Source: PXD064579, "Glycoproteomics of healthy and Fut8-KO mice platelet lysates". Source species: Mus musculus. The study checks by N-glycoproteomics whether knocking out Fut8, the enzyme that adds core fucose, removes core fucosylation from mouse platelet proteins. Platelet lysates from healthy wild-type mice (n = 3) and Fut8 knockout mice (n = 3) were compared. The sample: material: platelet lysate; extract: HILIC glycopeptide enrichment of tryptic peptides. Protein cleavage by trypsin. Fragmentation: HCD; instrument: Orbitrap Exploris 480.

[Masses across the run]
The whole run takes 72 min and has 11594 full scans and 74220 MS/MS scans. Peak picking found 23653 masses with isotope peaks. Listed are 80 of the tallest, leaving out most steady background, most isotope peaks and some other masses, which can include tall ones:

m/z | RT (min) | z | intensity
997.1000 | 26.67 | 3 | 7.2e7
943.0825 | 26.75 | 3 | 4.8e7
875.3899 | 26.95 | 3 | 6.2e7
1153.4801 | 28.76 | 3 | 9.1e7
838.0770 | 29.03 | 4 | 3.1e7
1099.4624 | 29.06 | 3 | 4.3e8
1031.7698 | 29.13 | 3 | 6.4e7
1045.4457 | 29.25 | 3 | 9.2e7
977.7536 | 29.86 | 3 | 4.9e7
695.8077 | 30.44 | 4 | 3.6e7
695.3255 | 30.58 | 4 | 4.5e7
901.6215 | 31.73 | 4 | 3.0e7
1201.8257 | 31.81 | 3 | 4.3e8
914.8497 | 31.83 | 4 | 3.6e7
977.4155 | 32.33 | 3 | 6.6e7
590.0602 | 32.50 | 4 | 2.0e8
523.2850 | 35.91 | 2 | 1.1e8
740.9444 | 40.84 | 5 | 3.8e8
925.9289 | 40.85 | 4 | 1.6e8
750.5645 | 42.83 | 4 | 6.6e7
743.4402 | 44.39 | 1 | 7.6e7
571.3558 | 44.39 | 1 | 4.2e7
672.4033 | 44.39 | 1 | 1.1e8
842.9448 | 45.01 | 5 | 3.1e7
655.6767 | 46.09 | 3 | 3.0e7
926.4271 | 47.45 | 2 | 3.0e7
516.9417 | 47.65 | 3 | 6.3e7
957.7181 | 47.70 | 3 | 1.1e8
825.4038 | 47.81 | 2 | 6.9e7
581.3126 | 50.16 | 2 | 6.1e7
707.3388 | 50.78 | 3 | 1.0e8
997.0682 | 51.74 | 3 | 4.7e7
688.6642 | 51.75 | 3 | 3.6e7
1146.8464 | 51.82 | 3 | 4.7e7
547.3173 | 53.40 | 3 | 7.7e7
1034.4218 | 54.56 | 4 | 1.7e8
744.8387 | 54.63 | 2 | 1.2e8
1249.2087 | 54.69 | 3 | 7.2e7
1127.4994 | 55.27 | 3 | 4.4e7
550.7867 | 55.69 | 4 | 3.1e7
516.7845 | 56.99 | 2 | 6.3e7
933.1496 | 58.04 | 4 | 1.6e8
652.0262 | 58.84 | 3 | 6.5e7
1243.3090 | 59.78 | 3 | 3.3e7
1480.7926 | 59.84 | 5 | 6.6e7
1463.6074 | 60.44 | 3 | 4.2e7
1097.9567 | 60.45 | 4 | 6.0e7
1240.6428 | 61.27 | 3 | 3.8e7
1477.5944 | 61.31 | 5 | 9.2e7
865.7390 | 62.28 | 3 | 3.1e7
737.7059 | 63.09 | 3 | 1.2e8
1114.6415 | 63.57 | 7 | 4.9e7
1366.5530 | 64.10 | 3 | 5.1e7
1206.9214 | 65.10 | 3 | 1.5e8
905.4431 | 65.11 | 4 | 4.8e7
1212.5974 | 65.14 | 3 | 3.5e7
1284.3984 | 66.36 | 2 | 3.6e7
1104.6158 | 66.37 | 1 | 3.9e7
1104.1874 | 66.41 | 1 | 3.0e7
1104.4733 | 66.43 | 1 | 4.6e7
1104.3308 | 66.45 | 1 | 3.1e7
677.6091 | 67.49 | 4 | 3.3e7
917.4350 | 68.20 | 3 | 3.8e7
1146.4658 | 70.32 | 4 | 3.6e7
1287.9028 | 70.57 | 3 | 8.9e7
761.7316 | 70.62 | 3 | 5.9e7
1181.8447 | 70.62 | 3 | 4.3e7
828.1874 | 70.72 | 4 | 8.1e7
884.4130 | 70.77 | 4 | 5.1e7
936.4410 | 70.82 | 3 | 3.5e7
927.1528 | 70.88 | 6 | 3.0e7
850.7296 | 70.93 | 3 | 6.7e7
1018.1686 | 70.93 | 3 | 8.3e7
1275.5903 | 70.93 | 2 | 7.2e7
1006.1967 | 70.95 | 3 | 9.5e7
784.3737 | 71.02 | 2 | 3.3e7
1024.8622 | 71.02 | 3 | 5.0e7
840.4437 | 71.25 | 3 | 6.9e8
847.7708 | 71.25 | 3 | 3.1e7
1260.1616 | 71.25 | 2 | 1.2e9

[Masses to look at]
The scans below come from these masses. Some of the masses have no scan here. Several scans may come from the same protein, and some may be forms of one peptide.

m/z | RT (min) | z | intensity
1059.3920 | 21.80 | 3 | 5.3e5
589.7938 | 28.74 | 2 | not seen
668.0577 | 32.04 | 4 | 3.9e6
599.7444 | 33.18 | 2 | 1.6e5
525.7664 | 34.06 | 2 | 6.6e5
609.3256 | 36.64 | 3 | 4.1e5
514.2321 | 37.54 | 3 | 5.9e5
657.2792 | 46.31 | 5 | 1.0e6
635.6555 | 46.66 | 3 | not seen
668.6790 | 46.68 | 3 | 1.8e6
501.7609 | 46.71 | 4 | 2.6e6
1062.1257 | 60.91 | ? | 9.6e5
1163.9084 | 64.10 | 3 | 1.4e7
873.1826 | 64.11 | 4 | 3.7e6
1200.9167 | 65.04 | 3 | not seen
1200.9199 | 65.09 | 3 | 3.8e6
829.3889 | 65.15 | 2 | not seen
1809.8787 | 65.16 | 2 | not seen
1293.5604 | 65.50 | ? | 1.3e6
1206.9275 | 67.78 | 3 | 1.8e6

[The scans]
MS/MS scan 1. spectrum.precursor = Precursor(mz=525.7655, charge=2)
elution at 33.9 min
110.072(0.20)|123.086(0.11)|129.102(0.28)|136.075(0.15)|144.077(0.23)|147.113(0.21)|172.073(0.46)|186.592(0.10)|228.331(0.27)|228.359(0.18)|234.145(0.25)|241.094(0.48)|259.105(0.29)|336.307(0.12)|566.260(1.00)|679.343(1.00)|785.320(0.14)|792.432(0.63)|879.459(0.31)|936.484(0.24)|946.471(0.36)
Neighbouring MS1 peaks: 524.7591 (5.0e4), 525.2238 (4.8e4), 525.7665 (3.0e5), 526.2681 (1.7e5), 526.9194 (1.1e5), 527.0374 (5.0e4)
Peak assignments: y(1)+ (147.113); y(2)+ (234.145); y(5)+ (566.260); y(6)+ (679.343); y(7)+ (792.432); y(8)+ (879.459); y(9)+ (936.484); b(2)+ (172.073); b(3)+ (259.105); y(1)-H2O+ (129.102); b(3)-H2O+ (241.094); a(2)+ (144.077)
Best hit: NGSLIC[+57.0215]TASK (99%)
Protein: Coronin-1C (Coro1c, Q9WUM4)

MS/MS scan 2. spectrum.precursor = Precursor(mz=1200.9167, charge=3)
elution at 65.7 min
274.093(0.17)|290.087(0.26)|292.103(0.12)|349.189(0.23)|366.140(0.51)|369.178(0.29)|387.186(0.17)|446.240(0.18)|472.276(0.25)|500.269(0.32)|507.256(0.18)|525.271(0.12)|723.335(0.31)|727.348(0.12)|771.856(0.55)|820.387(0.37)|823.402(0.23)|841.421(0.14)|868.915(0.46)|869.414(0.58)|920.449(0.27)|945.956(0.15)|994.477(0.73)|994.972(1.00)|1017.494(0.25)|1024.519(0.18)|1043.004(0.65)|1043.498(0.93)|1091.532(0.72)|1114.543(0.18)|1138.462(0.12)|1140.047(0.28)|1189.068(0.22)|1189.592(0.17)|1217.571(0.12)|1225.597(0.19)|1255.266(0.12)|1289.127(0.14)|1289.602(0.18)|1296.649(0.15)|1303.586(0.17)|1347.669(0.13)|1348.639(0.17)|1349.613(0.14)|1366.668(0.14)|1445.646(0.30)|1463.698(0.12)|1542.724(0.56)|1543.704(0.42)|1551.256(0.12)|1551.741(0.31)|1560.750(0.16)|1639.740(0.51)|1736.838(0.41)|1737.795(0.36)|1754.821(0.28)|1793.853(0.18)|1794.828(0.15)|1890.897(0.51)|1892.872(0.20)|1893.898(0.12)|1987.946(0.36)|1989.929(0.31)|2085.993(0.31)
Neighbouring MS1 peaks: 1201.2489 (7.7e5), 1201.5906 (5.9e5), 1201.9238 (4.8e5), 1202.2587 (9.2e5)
Peak assignments: none
Best hit: no peptide assigned

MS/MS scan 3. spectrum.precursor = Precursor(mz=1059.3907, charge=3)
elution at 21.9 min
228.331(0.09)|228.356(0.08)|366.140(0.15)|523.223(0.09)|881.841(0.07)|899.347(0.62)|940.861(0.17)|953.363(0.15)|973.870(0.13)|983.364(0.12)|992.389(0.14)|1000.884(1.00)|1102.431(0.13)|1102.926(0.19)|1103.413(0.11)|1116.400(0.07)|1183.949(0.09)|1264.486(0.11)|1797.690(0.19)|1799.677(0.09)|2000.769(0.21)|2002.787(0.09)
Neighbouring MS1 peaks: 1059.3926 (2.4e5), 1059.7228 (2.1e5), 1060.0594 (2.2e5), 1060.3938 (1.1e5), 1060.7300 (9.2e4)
Peak assignments: none
Best hit: unassigned

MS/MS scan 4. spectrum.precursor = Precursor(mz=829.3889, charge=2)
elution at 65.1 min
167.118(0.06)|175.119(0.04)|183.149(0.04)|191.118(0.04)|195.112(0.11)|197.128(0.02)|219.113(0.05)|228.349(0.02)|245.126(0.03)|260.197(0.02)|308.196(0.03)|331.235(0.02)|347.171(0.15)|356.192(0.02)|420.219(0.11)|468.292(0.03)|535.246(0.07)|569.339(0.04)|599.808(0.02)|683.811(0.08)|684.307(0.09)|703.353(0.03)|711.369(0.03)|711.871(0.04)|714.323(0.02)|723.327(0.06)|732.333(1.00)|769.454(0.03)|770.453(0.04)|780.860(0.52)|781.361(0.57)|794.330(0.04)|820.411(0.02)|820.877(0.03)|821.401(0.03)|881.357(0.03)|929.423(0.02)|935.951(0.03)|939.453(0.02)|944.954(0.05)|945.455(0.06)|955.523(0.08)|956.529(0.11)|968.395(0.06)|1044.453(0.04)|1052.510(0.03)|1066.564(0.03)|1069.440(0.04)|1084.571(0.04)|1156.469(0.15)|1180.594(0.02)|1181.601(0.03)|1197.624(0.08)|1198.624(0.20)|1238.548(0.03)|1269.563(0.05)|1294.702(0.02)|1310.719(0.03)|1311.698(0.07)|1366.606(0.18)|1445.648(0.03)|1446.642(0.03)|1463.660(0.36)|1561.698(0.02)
Peak assignments: y(1)+ (175.119); y(4)+ (420.219); y(5)+ (535.246); y(8)+ (794.330); y(9)+ (881.357); y(10)+ (968.395); y(11)+ (1069.440); y(12)+ (1156.469); y(13)+ (1269.563); y(14)+ (1366.606); y(14)++ (683.811); y(15)+ (1463.660); y(15)++ (732.333); y(16)++ (780.860); b(2)+ (195.112); b(13)+ (1238.548); y(2)-NH3+ (245.126); y(15)-H2O+ (1445.648); y(15)-NH3+ (1446.642); y(15)-H2O++ (723.327); a(2)+ (167.118); precursor-NH3++ (820.877); internal PPI (308.196); y(14)++ iso1 (684.307); y(16)++ iso1 (781.361)
Best hit: PPPPISTSSGSDDSASR (99%)
Protein: Adenylyl cyclase-associated protein 1 (Cap1, P40124)

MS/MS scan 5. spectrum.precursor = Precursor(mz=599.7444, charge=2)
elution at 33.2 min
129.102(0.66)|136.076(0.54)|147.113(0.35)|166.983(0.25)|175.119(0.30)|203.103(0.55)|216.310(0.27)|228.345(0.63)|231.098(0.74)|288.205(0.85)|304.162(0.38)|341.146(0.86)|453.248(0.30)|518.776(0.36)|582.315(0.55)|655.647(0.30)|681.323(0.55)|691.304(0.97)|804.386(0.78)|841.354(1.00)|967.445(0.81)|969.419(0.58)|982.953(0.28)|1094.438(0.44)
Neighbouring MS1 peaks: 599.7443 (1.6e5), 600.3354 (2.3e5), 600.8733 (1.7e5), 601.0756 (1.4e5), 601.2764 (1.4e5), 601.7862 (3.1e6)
Peak assignments: y(1)+ (175.119); y(2)+ (288.205); y(5)+ (681.323); y(6)+ (841.354); y(7)+ (969.419); immonium Y (136.076)
Best hit: NDQC[+57.0215]YDDIR (99%)
Protein: Coronin-1C (Coro1c, Q9WUM4)

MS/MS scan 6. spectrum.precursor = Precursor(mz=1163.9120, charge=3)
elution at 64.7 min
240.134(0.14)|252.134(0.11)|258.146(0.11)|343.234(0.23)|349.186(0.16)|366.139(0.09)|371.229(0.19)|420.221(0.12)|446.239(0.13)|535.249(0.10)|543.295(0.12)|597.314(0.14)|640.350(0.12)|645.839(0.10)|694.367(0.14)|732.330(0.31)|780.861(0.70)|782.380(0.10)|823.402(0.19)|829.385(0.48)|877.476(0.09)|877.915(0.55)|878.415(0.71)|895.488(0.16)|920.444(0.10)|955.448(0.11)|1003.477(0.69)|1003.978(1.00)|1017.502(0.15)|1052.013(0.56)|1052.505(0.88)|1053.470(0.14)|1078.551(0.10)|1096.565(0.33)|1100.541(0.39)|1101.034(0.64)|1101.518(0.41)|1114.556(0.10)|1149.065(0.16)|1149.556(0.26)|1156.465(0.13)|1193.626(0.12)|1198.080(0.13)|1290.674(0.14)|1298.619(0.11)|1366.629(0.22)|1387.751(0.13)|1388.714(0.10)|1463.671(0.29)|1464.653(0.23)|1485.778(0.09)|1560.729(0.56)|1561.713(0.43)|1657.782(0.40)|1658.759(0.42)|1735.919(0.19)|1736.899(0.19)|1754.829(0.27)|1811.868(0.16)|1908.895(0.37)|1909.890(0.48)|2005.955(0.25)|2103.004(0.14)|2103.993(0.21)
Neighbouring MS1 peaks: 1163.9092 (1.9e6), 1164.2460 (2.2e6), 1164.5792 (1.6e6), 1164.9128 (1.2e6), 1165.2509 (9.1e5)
Compared with scan 4, the neutral mass is about 1831.95 Da heavier. Shared peaks include scan 4's y(4)+, y(5)+, y(12)+, y(14)+, y(15)+, y(15)++ and y(16)++.
Peak assignments: y(4)+ (420.221); y(5)+ (535.249); y(12)+ (1156.465); y(14)+ (1366.629); y(15)+ (1463.671); y(15)++ (732.330); y(16)+ (1560.729); y(16)++ (780.861); y(17)+ (1657.782); y(17)++ (829.385); y(18)+ (1754.829); y(18)++ (877.915); y(19)+ (1811.868); y(20)+ (1908.895); y(21)+ (2005.955); y(21)++ (1003.477); y(22)+ (2103.004); y(22)++ (1052.013); y(23)++ (1100.541); y(24)++ (1149.065); b(3)+ (258.146); b(4)+ (371.229); b(10)+ (895.488); b(13)+ (1096.565); b(14)+ (1193.626); b(15)+ (1290.674); b(20)+ (1735.919); b(3)-H2O+ (240.134); b(10)-H2O+ (877.476); b(13)-H2O+ (1078.551); a(4)+ (343.234); internal GPP (252.134); internal GPPP (349.186); internal PPPPG (446.239); internal PPPPPG (543.295); y(18)++ iso1 (878.415); y(21)++ iso1 (1003.978); y(23)++ iso1 (1101.034); y(20)+ iso1 (1909.890); y(22)+ iso1 (2103.993)
Best hit: LSGLPSGPSVGSGPPPPPPGPPPPPISTSSGSDDSASR (90%)
Protein: Adenylyl cyclase-associated protein 1 (Cap1, P40124)

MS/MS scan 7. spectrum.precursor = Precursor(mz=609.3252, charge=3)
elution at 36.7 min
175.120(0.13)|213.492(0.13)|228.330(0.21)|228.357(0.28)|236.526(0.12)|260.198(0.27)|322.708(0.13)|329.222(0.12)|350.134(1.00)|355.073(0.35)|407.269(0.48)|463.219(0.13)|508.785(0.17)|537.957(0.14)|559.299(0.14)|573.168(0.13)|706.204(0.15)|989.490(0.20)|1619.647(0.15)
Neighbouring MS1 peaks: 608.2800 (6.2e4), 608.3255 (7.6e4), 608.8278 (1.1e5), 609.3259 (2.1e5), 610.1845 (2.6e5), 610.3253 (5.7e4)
Peak assignments: none
Best hit: unassigned

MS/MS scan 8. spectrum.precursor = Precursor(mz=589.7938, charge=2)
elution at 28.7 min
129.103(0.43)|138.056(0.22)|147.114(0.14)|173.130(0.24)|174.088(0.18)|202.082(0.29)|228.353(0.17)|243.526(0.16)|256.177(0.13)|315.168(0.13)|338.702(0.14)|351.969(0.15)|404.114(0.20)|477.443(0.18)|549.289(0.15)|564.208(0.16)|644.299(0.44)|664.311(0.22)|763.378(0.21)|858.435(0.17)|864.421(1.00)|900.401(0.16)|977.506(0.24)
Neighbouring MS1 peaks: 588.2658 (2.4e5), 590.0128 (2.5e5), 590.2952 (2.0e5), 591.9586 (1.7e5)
Peak assignments: y(1)+ (147.114); y(4)+ (549.289); y(5)+ (664.311); y(6)+ (763.378); y(7)+ (864.421); y(8)+ (977.506); b(2)+ (202.082); b(3)+ (315.168); y(1)-H2O+ (129.103); a(2)+ (174.088)
Best hit: NSITVDNC[+57.0215]KK (99%)
Protein: Adenylyl cyclase-associated protein 1 (Cap1, P40124) (or a close relative)

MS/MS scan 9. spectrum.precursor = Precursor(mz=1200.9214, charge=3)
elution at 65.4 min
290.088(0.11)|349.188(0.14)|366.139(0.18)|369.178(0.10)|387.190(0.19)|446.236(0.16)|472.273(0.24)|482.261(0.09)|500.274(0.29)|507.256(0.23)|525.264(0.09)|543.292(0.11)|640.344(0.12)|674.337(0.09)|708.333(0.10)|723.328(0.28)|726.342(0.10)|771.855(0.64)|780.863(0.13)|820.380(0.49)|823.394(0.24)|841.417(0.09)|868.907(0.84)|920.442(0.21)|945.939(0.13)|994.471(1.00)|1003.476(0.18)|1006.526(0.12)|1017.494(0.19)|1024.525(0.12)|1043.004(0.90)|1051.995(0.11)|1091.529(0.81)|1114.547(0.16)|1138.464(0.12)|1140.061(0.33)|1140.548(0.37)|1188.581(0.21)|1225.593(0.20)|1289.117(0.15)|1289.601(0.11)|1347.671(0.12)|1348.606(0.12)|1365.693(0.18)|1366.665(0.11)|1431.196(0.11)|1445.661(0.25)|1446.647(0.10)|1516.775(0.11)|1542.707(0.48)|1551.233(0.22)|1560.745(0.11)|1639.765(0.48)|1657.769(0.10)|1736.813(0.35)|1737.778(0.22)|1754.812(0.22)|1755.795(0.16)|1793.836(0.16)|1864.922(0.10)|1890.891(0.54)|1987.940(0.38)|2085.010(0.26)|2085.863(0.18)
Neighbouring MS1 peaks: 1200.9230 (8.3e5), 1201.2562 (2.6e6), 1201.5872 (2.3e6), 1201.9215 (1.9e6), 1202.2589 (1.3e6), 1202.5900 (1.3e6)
Peak assignments: none
Best hit: no peptide assigned

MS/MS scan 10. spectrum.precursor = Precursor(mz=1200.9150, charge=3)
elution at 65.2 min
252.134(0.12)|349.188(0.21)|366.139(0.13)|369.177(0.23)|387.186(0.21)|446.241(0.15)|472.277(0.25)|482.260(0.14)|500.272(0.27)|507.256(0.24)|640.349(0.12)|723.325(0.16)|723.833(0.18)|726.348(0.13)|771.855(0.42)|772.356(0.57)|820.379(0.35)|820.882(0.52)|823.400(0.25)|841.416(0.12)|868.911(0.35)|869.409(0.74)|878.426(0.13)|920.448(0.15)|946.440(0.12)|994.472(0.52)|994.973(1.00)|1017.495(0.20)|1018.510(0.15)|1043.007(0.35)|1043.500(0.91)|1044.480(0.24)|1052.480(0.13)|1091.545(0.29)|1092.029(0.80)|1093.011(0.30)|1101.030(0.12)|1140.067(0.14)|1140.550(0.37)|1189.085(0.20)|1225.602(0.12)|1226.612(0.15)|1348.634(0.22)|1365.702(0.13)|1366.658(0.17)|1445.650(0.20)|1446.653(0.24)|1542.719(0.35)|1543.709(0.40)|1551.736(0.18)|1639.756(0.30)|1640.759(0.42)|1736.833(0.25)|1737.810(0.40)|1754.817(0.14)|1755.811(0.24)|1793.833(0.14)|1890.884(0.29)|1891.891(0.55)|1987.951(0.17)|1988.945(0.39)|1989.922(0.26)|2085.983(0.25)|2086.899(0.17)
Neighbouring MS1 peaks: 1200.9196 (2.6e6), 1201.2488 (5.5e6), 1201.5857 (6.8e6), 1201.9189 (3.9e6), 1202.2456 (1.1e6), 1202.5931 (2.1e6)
Peak assignments: none
Best hit: unassigned

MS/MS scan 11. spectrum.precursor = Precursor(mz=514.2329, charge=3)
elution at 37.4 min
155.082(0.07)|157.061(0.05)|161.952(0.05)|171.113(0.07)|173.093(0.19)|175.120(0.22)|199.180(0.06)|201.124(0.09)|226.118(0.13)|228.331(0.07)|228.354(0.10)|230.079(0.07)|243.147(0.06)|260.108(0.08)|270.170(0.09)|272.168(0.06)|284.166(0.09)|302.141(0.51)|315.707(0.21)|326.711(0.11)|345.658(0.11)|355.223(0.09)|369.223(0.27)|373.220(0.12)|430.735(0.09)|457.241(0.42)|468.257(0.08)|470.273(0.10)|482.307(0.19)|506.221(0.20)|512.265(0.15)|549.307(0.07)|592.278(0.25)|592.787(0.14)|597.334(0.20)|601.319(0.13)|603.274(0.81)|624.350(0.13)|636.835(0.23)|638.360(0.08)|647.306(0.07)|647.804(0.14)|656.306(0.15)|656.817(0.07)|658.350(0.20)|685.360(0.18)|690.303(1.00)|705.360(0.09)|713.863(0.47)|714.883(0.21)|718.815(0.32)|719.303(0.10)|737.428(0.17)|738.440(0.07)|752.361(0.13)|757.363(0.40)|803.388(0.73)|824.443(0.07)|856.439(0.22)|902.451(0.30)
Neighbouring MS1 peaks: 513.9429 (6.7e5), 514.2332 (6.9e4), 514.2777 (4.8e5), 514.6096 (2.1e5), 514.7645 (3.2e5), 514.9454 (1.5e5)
Peak assignments: y(1)+ (175.120); y(5)++ (315.707); y(6)++ (373.220); y(7)++ (430.735); y(8)++ (512.265); y(9)++ (592.278); y(10)++ (656.306); b(2)+ (230.079); y(10)-H2O++ (647.306); y(10)-NH3++ (647.804)
Best hit: NDQC[+57.0215]YDDIRVSR (90%)
Protein: Coronin-1C (Coro1c, Q9WUM4)
Probable second peptide in the scan: LGPAGNKVISPSEDR, charge 3, m/z 513.94; its peaks: b(2)+ (171.113); y(4)+ (506.221); y(5)+ (603.274); b(7)+ (638.360); y(6)+ (690.303); b(8)+ (737.428); y(7)+ (803.388)

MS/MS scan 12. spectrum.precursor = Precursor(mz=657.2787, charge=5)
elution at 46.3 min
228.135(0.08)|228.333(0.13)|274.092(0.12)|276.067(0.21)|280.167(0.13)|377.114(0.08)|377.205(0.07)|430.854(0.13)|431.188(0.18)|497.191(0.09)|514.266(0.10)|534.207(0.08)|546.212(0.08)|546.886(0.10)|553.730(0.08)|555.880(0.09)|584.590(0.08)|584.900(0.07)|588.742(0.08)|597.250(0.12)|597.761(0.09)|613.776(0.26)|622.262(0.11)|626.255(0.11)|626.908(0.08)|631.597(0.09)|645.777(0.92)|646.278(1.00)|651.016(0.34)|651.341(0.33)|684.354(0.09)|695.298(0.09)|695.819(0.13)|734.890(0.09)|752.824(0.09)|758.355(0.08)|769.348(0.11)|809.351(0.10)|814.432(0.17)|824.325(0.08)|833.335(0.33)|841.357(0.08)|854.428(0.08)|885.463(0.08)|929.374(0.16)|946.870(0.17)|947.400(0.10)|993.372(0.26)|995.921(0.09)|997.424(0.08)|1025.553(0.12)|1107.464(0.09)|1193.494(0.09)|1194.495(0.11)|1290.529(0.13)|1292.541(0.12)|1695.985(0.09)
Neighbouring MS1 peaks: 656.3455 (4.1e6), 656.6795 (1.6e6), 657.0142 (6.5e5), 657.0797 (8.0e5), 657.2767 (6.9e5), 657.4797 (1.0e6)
Peak assignments: y(3)+ (377.205); y(4)+ (514.266); y(7)+ (833.335); y(8)+ (993.372); y(8)++ (497.191); y(9)++ (553.730); y(10)+ (1193.494); y(10)++ (597.250); y(11)+ (1290.529); y(11)++ (645.777); y(11)+++ (430.854); b(2)+ (276.067); b(3)+ (377.114); y(7)-CH4SO+ (769.348); y(10)-NH3++ (588.742); y(11)-CH4SO++ (613.776); b(15)-H2O++ (929.374); y(11)+++ iso1 (431.188); y(11)++ iso1 (646.278); y(10)+ iso1 (1194.495)
Best hit: C[+57.0215]DTC[+57.0215]DMNVHKQC[+57.0215]VINDPSLC[+57.0215]GM[+15.9949]DHTEK at M+2 (75%) / C[+57.0215]DTC[+57.0215]DMN[+0.9840]VHKQC[+57.0215]VINDPSLC[+57.0215]GM[+15.9949]DHTEK at M+1 (5%) / C[+57.0215]DTC[+57.0215]DMNVHKQC[+57.0215]VIN[+0.9840]DPSLC[+57.0215]GM[+15.9949]DHTEK at M+1 (5%)
Either deamidation, or the instrument picked a heavier isotope.
Protein: Protein kinase C alpha type (Prkca, P20444)

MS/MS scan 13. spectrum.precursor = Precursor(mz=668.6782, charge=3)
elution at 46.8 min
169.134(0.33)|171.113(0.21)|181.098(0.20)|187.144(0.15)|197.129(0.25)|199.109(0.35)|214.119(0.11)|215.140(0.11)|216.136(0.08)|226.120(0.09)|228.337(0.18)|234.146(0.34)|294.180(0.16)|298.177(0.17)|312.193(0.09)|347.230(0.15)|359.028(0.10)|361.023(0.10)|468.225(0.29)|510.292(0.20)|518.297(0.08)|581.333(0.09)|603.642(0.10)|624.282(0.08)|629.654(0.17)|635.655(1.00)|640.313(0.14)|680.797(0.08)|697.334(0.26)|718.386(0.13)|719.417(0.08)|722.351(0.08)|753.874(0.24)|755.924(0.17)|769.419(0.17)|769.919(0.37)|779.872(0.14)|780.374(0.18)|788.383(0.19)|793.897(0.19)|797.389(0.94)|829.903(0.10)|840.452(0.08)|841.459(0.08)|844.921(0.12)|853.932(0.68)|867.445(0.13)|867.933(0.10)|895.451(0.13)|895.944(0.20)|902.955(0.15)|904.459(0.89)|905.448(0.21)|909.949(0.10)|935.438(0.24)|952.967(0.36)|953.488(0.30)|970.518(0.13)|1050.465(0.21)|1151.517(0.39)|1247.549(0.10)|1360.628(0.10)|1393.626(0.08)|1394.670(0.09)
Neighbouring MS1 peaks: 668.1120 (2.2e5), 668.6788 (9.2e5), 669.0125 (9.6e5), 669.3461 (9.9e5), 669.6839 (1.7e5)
Peak assignments: y(2)+ (234.146); y(3)+ (347.230); y(4)+ (510.292); y(5)+ (581.333); y(6)+ (718.386); y(8)+ (935.438); y(8)++ (468.225); y(9)+ (1050.465); y(10)+ (1151.517); y(11)++ (640.313); y(12)++ (697.334); y(13)++ (753.874); y(14)++ (797.389); y(15)++ (853.932); y(16)++ (904.459); y(17)++ (952.967); y(17)+++ (635.655); b(2)+ (197.129); b(3)+ (298.177); y(2)-H2O+ (216.136); y(14)-H2O++ (788.383); y(15)-H2O++ (844.921); y(16)-H2O++ (895.451); y(16)-NH3++ (895.944); a(2)+ (169.134); internal PT-CO (171.113); internal PT-H2O (181.098); internal TI-CO (187.144); internal PT (199.109); internal TI (215.140); internal PTI-H2O (294.180); internal PTI (312.193)
Best hit: VPTISINKTDGC[+57.0215]HAYLSK (99%)
Protein: Adenylyl cyclase-associated protein 1 (Cap1, P40124)

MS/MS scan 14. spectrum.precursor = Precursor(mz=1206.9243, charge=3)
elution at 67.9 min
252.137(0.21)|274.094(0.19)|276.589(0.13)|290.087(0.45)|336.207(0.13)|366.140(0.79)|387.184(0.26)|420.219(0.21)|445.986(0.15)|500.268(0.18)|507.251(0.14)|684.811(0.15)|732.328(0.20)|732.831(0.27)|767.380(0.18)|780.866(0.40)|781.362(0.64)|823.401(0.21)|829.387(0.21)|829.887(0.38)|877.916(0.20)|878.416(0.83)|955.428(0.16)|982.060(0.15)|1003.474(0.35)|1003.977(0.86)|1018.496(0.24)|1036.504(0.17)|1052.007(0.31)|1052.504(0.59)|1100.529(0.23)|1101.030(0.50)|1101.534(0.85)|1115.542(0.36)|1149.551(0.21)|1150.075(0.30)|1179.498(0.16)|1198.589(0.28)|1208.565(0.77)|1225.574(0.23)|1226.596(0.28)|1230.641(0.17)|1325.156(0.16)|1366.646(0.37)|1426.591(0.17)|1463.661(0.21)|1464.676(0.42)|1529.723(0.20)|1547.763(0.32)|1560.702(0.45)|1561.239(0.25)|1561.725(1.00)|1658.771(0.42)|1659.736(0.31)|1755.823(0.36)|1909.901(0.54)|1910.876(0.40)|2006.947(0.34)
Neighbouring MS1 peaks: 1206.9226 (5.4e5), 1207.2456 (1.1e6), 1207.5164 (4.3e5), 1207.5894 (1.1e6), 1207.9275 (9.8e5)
Against scan 6, this peptide measures about 129.04 Da heavier. The peaks in common include scan 6's y(15)++, y(16)+, y(16)++, y(17)++, y(18)++, y(21)++, y(22)++ and y(23)++. Moved by the same mass: scan 6's b(3)+ to 387.184 (b(4)+ here), b(4)+ to 500.268 (b(5)+ here).
Peak assignments: y(4)+ (420.219); y(15)+ (1463.661); y(15)++ (732.328); y(16)+ (1560.702); y(16)++ (780.866); y(17)++ (829.387); y(18)++ (877.916); y(21)++ (1003.474); y(22)++ (1052.007); y(23)++ (1100.529); b(4)+ (387.184); b(5)+ (500.268); y(15)++ iso1 (732.831); y(16)++ iso1 (781.362); y(17)++ iso1 (829.887); y(22)++ iso1 (1052.504); y(23)++ iso1 (1101.030); y(23)++ iso2 (1101.534)
Best hit: ELSGLPSGPSVGSGPPPPPPGPPPPPISTSSGSDDSASR (90%)
Protein: Adenylyl cyclase-associated protein 1 (Cap1, P40124)

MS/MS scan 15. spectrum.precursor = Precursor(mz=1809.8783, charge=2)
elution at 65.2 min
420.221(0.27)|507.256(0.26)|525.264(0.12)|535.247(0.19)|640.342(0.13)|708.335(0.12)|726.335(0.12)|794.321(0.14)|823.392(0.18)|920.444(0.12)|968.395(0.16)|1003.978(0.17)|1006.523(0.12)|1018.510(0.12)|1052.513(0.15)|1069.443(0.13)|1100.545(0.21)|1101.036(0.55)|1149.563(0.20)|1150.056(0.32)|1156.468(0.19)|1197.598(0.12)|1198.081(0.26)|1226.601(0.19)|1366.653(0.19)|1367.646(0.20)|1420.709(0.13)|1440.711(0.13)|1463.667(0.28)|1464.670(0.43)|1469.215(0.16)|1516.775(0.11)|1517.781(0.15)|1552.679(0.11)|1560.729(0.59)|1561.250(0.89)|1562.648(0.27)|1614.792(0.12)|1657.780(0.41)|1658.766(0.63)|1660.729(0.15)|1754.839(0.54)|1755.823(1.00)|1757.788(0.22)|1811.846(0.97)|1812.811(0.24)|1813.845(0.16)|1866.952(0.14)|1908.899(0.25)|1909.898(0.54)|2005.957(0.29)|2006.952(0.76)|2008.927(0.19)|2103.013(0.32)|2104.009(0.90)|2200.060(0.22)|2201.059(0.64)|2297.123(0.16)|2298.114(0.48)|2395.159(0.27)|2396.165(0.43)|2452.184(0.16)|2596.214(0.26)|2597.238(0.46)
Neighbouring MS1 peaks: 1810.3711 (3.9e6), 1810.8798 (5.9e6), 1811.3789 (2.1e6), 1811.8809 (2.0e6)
Same neutral mass as scan 14, at another charge, but 3 min earlier. Shared peaks include that scan's y(4)+, y(15)+, y(16)+ and y(23)++.
Peak assignments: y(4)+ (420.221); y(5)+ (535.247); y(8)+ (794.321); y(10)+ (968.395); y(11)+ (1069.443); y(12)+ (1156.468); y(15)+ (1463.667); y(16)+ (1560.729); y(17)+ (1657.780); y(18)+ (1754.839); y(19)+ (1811.846); y(20)+ (1908.899); y(21)+ (2005.957); y(22)+ (2103.013); y(23)+ (2200.060); y(23)++ (1100.545); y(24)+ (2297.123); y(25)++ (1197.598); b(17)+ (1516.775); b(11)-H2O+ (1006.523); y(15)+ iso1 (1464.670); b(17)+ iso1 (1517.781); y(20)+ iso1 (1909.898)
Best hit: ELSGLPSGPSVGSGPPPPPPGPPPPPISTSSGSDDSASR (90%)
Protein: Adenylyl cyclase-associated protein 1 (Cap1, P40124)

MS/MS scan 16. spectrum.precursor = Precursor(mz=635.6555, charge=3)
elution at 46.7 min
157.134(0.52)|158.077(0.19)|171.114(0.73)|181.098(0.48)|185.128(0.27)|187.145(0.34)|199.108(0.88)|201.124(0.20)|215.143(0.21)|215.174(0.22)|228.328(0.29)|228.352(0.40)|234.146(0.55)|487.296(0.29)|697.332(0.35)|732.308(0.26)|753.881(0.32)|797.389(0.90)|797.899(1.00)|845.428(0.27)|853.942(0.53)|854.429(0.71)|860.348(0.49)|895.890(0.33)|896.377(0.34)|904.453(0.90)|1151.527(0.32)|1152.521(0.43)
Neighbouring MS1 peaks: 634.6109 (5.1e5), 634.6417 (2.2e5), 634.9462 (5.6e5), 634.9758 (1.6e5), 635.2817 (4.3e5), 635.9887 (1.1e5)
Against scan 13, this peptide measures about 99.07 Da lighter. The peaks in common include scan 13's y(2)+, y(10)+, y(12)++, y(13)++, y(14)++, y(15)++ and y(16)++. Moved by the same mass: that scan's b(3)+ to 199.108 (b(2)+ here).
Peak assignments: y(2)+ (234.146); y(10)+ (1151.527); y(12)++ (697.332); y(13)++ (753.881); y(14)++ (797.389); y(15)++ (853.942); y(16)++ (904.453); b(2)+ (199.108); y(15)-NH3++ (845.428); b(2)-H2O+ (181.098); a(2)+ (171.114); internal IS (201.124); y(10)+ iso1 (1152.521)
Best hit: PTISINKTDGC[+57.0215]HAYLSK (90%)
Protein: Adenylyl cyclase-associated protein 1 (Cap1, P40124)

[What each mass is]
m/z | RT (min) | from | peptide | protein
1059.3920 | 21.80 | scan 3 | unassigned | -
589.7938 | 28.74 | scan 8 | NSITVDNC[+57.0215]KK | Cap1 (or a close relative)
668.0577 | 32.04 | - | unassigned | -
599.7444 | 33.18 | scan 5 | NDQC[+57.0215]YDDIR | Coro1c
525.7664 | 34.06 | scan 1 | NGSLIC[+57.0215]TASK | Coro1c
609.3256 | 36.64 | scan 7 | unassigned | -
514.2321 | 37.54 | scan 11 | NDQC[+57.0215]YDDIRVSR | Coro1c
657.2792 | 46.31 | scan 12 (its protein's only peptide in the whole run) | C[+57.0215]DTC[+57.0215]DMNVHKQC[+57.0215]VINDPSLC[+57.0215]GM[+15.9949]DHTEK at M+2 (uncertain) | Prkca (rests on one peptide)
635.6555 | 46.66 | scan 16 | PTISINKTDGC[+57.0215]HAYLSK | Cap1
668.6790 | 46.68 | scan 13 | VPTISINKTDGC[+57.0215]HAYLSK | Cap1
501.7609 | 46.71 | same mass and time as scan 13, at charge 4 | VPTISINKTDGC[+57.0215]HAYLSK | Cap1
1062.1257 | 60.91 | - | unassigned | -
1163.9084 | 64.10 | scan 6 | LSGLPSGPSVGSGPPPPPPGPPPPPISTSSGSDDSASR | Cap1
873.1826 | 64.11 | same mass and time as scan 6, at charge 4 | LSGLPSGPSVGSGPPPPPPGPPPPPISTSSGSDDSASR | Cap1
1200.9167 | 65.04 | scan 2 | unassigned | -
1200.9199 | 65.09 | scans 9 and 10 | unassigned | -
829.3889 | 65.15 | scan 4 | PPPPISTSSGSDDSASR | Cap1
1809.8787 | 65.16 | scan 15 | ELSGLPSGPSVGSGPPPPPPGPPPPPISTSSGSDDSASR | Cap1
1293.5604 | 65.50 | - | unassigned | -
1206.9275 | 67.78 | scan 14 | ELSGLPSGPSVGSGPPPPPPGPPPPPISTSSGSDDSASR | Cap1

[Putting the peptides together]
- Scans 1, 5 and 11: 3 peptides of Coronin-1C (Coro1c, Q9WUM4). These scans cover residues 20-31 and 185-194 of its 474 residues.
- Scans 4, 6, 8, 13, 14, 15 and 16: 6 peptides of Adenylyl cyclase-associated protein 1 (Cap1, P40124). These scans cover residues 215-253, 367-376 and 404-421 of its 474 residues. 1 of the peptides could also come from a close relative.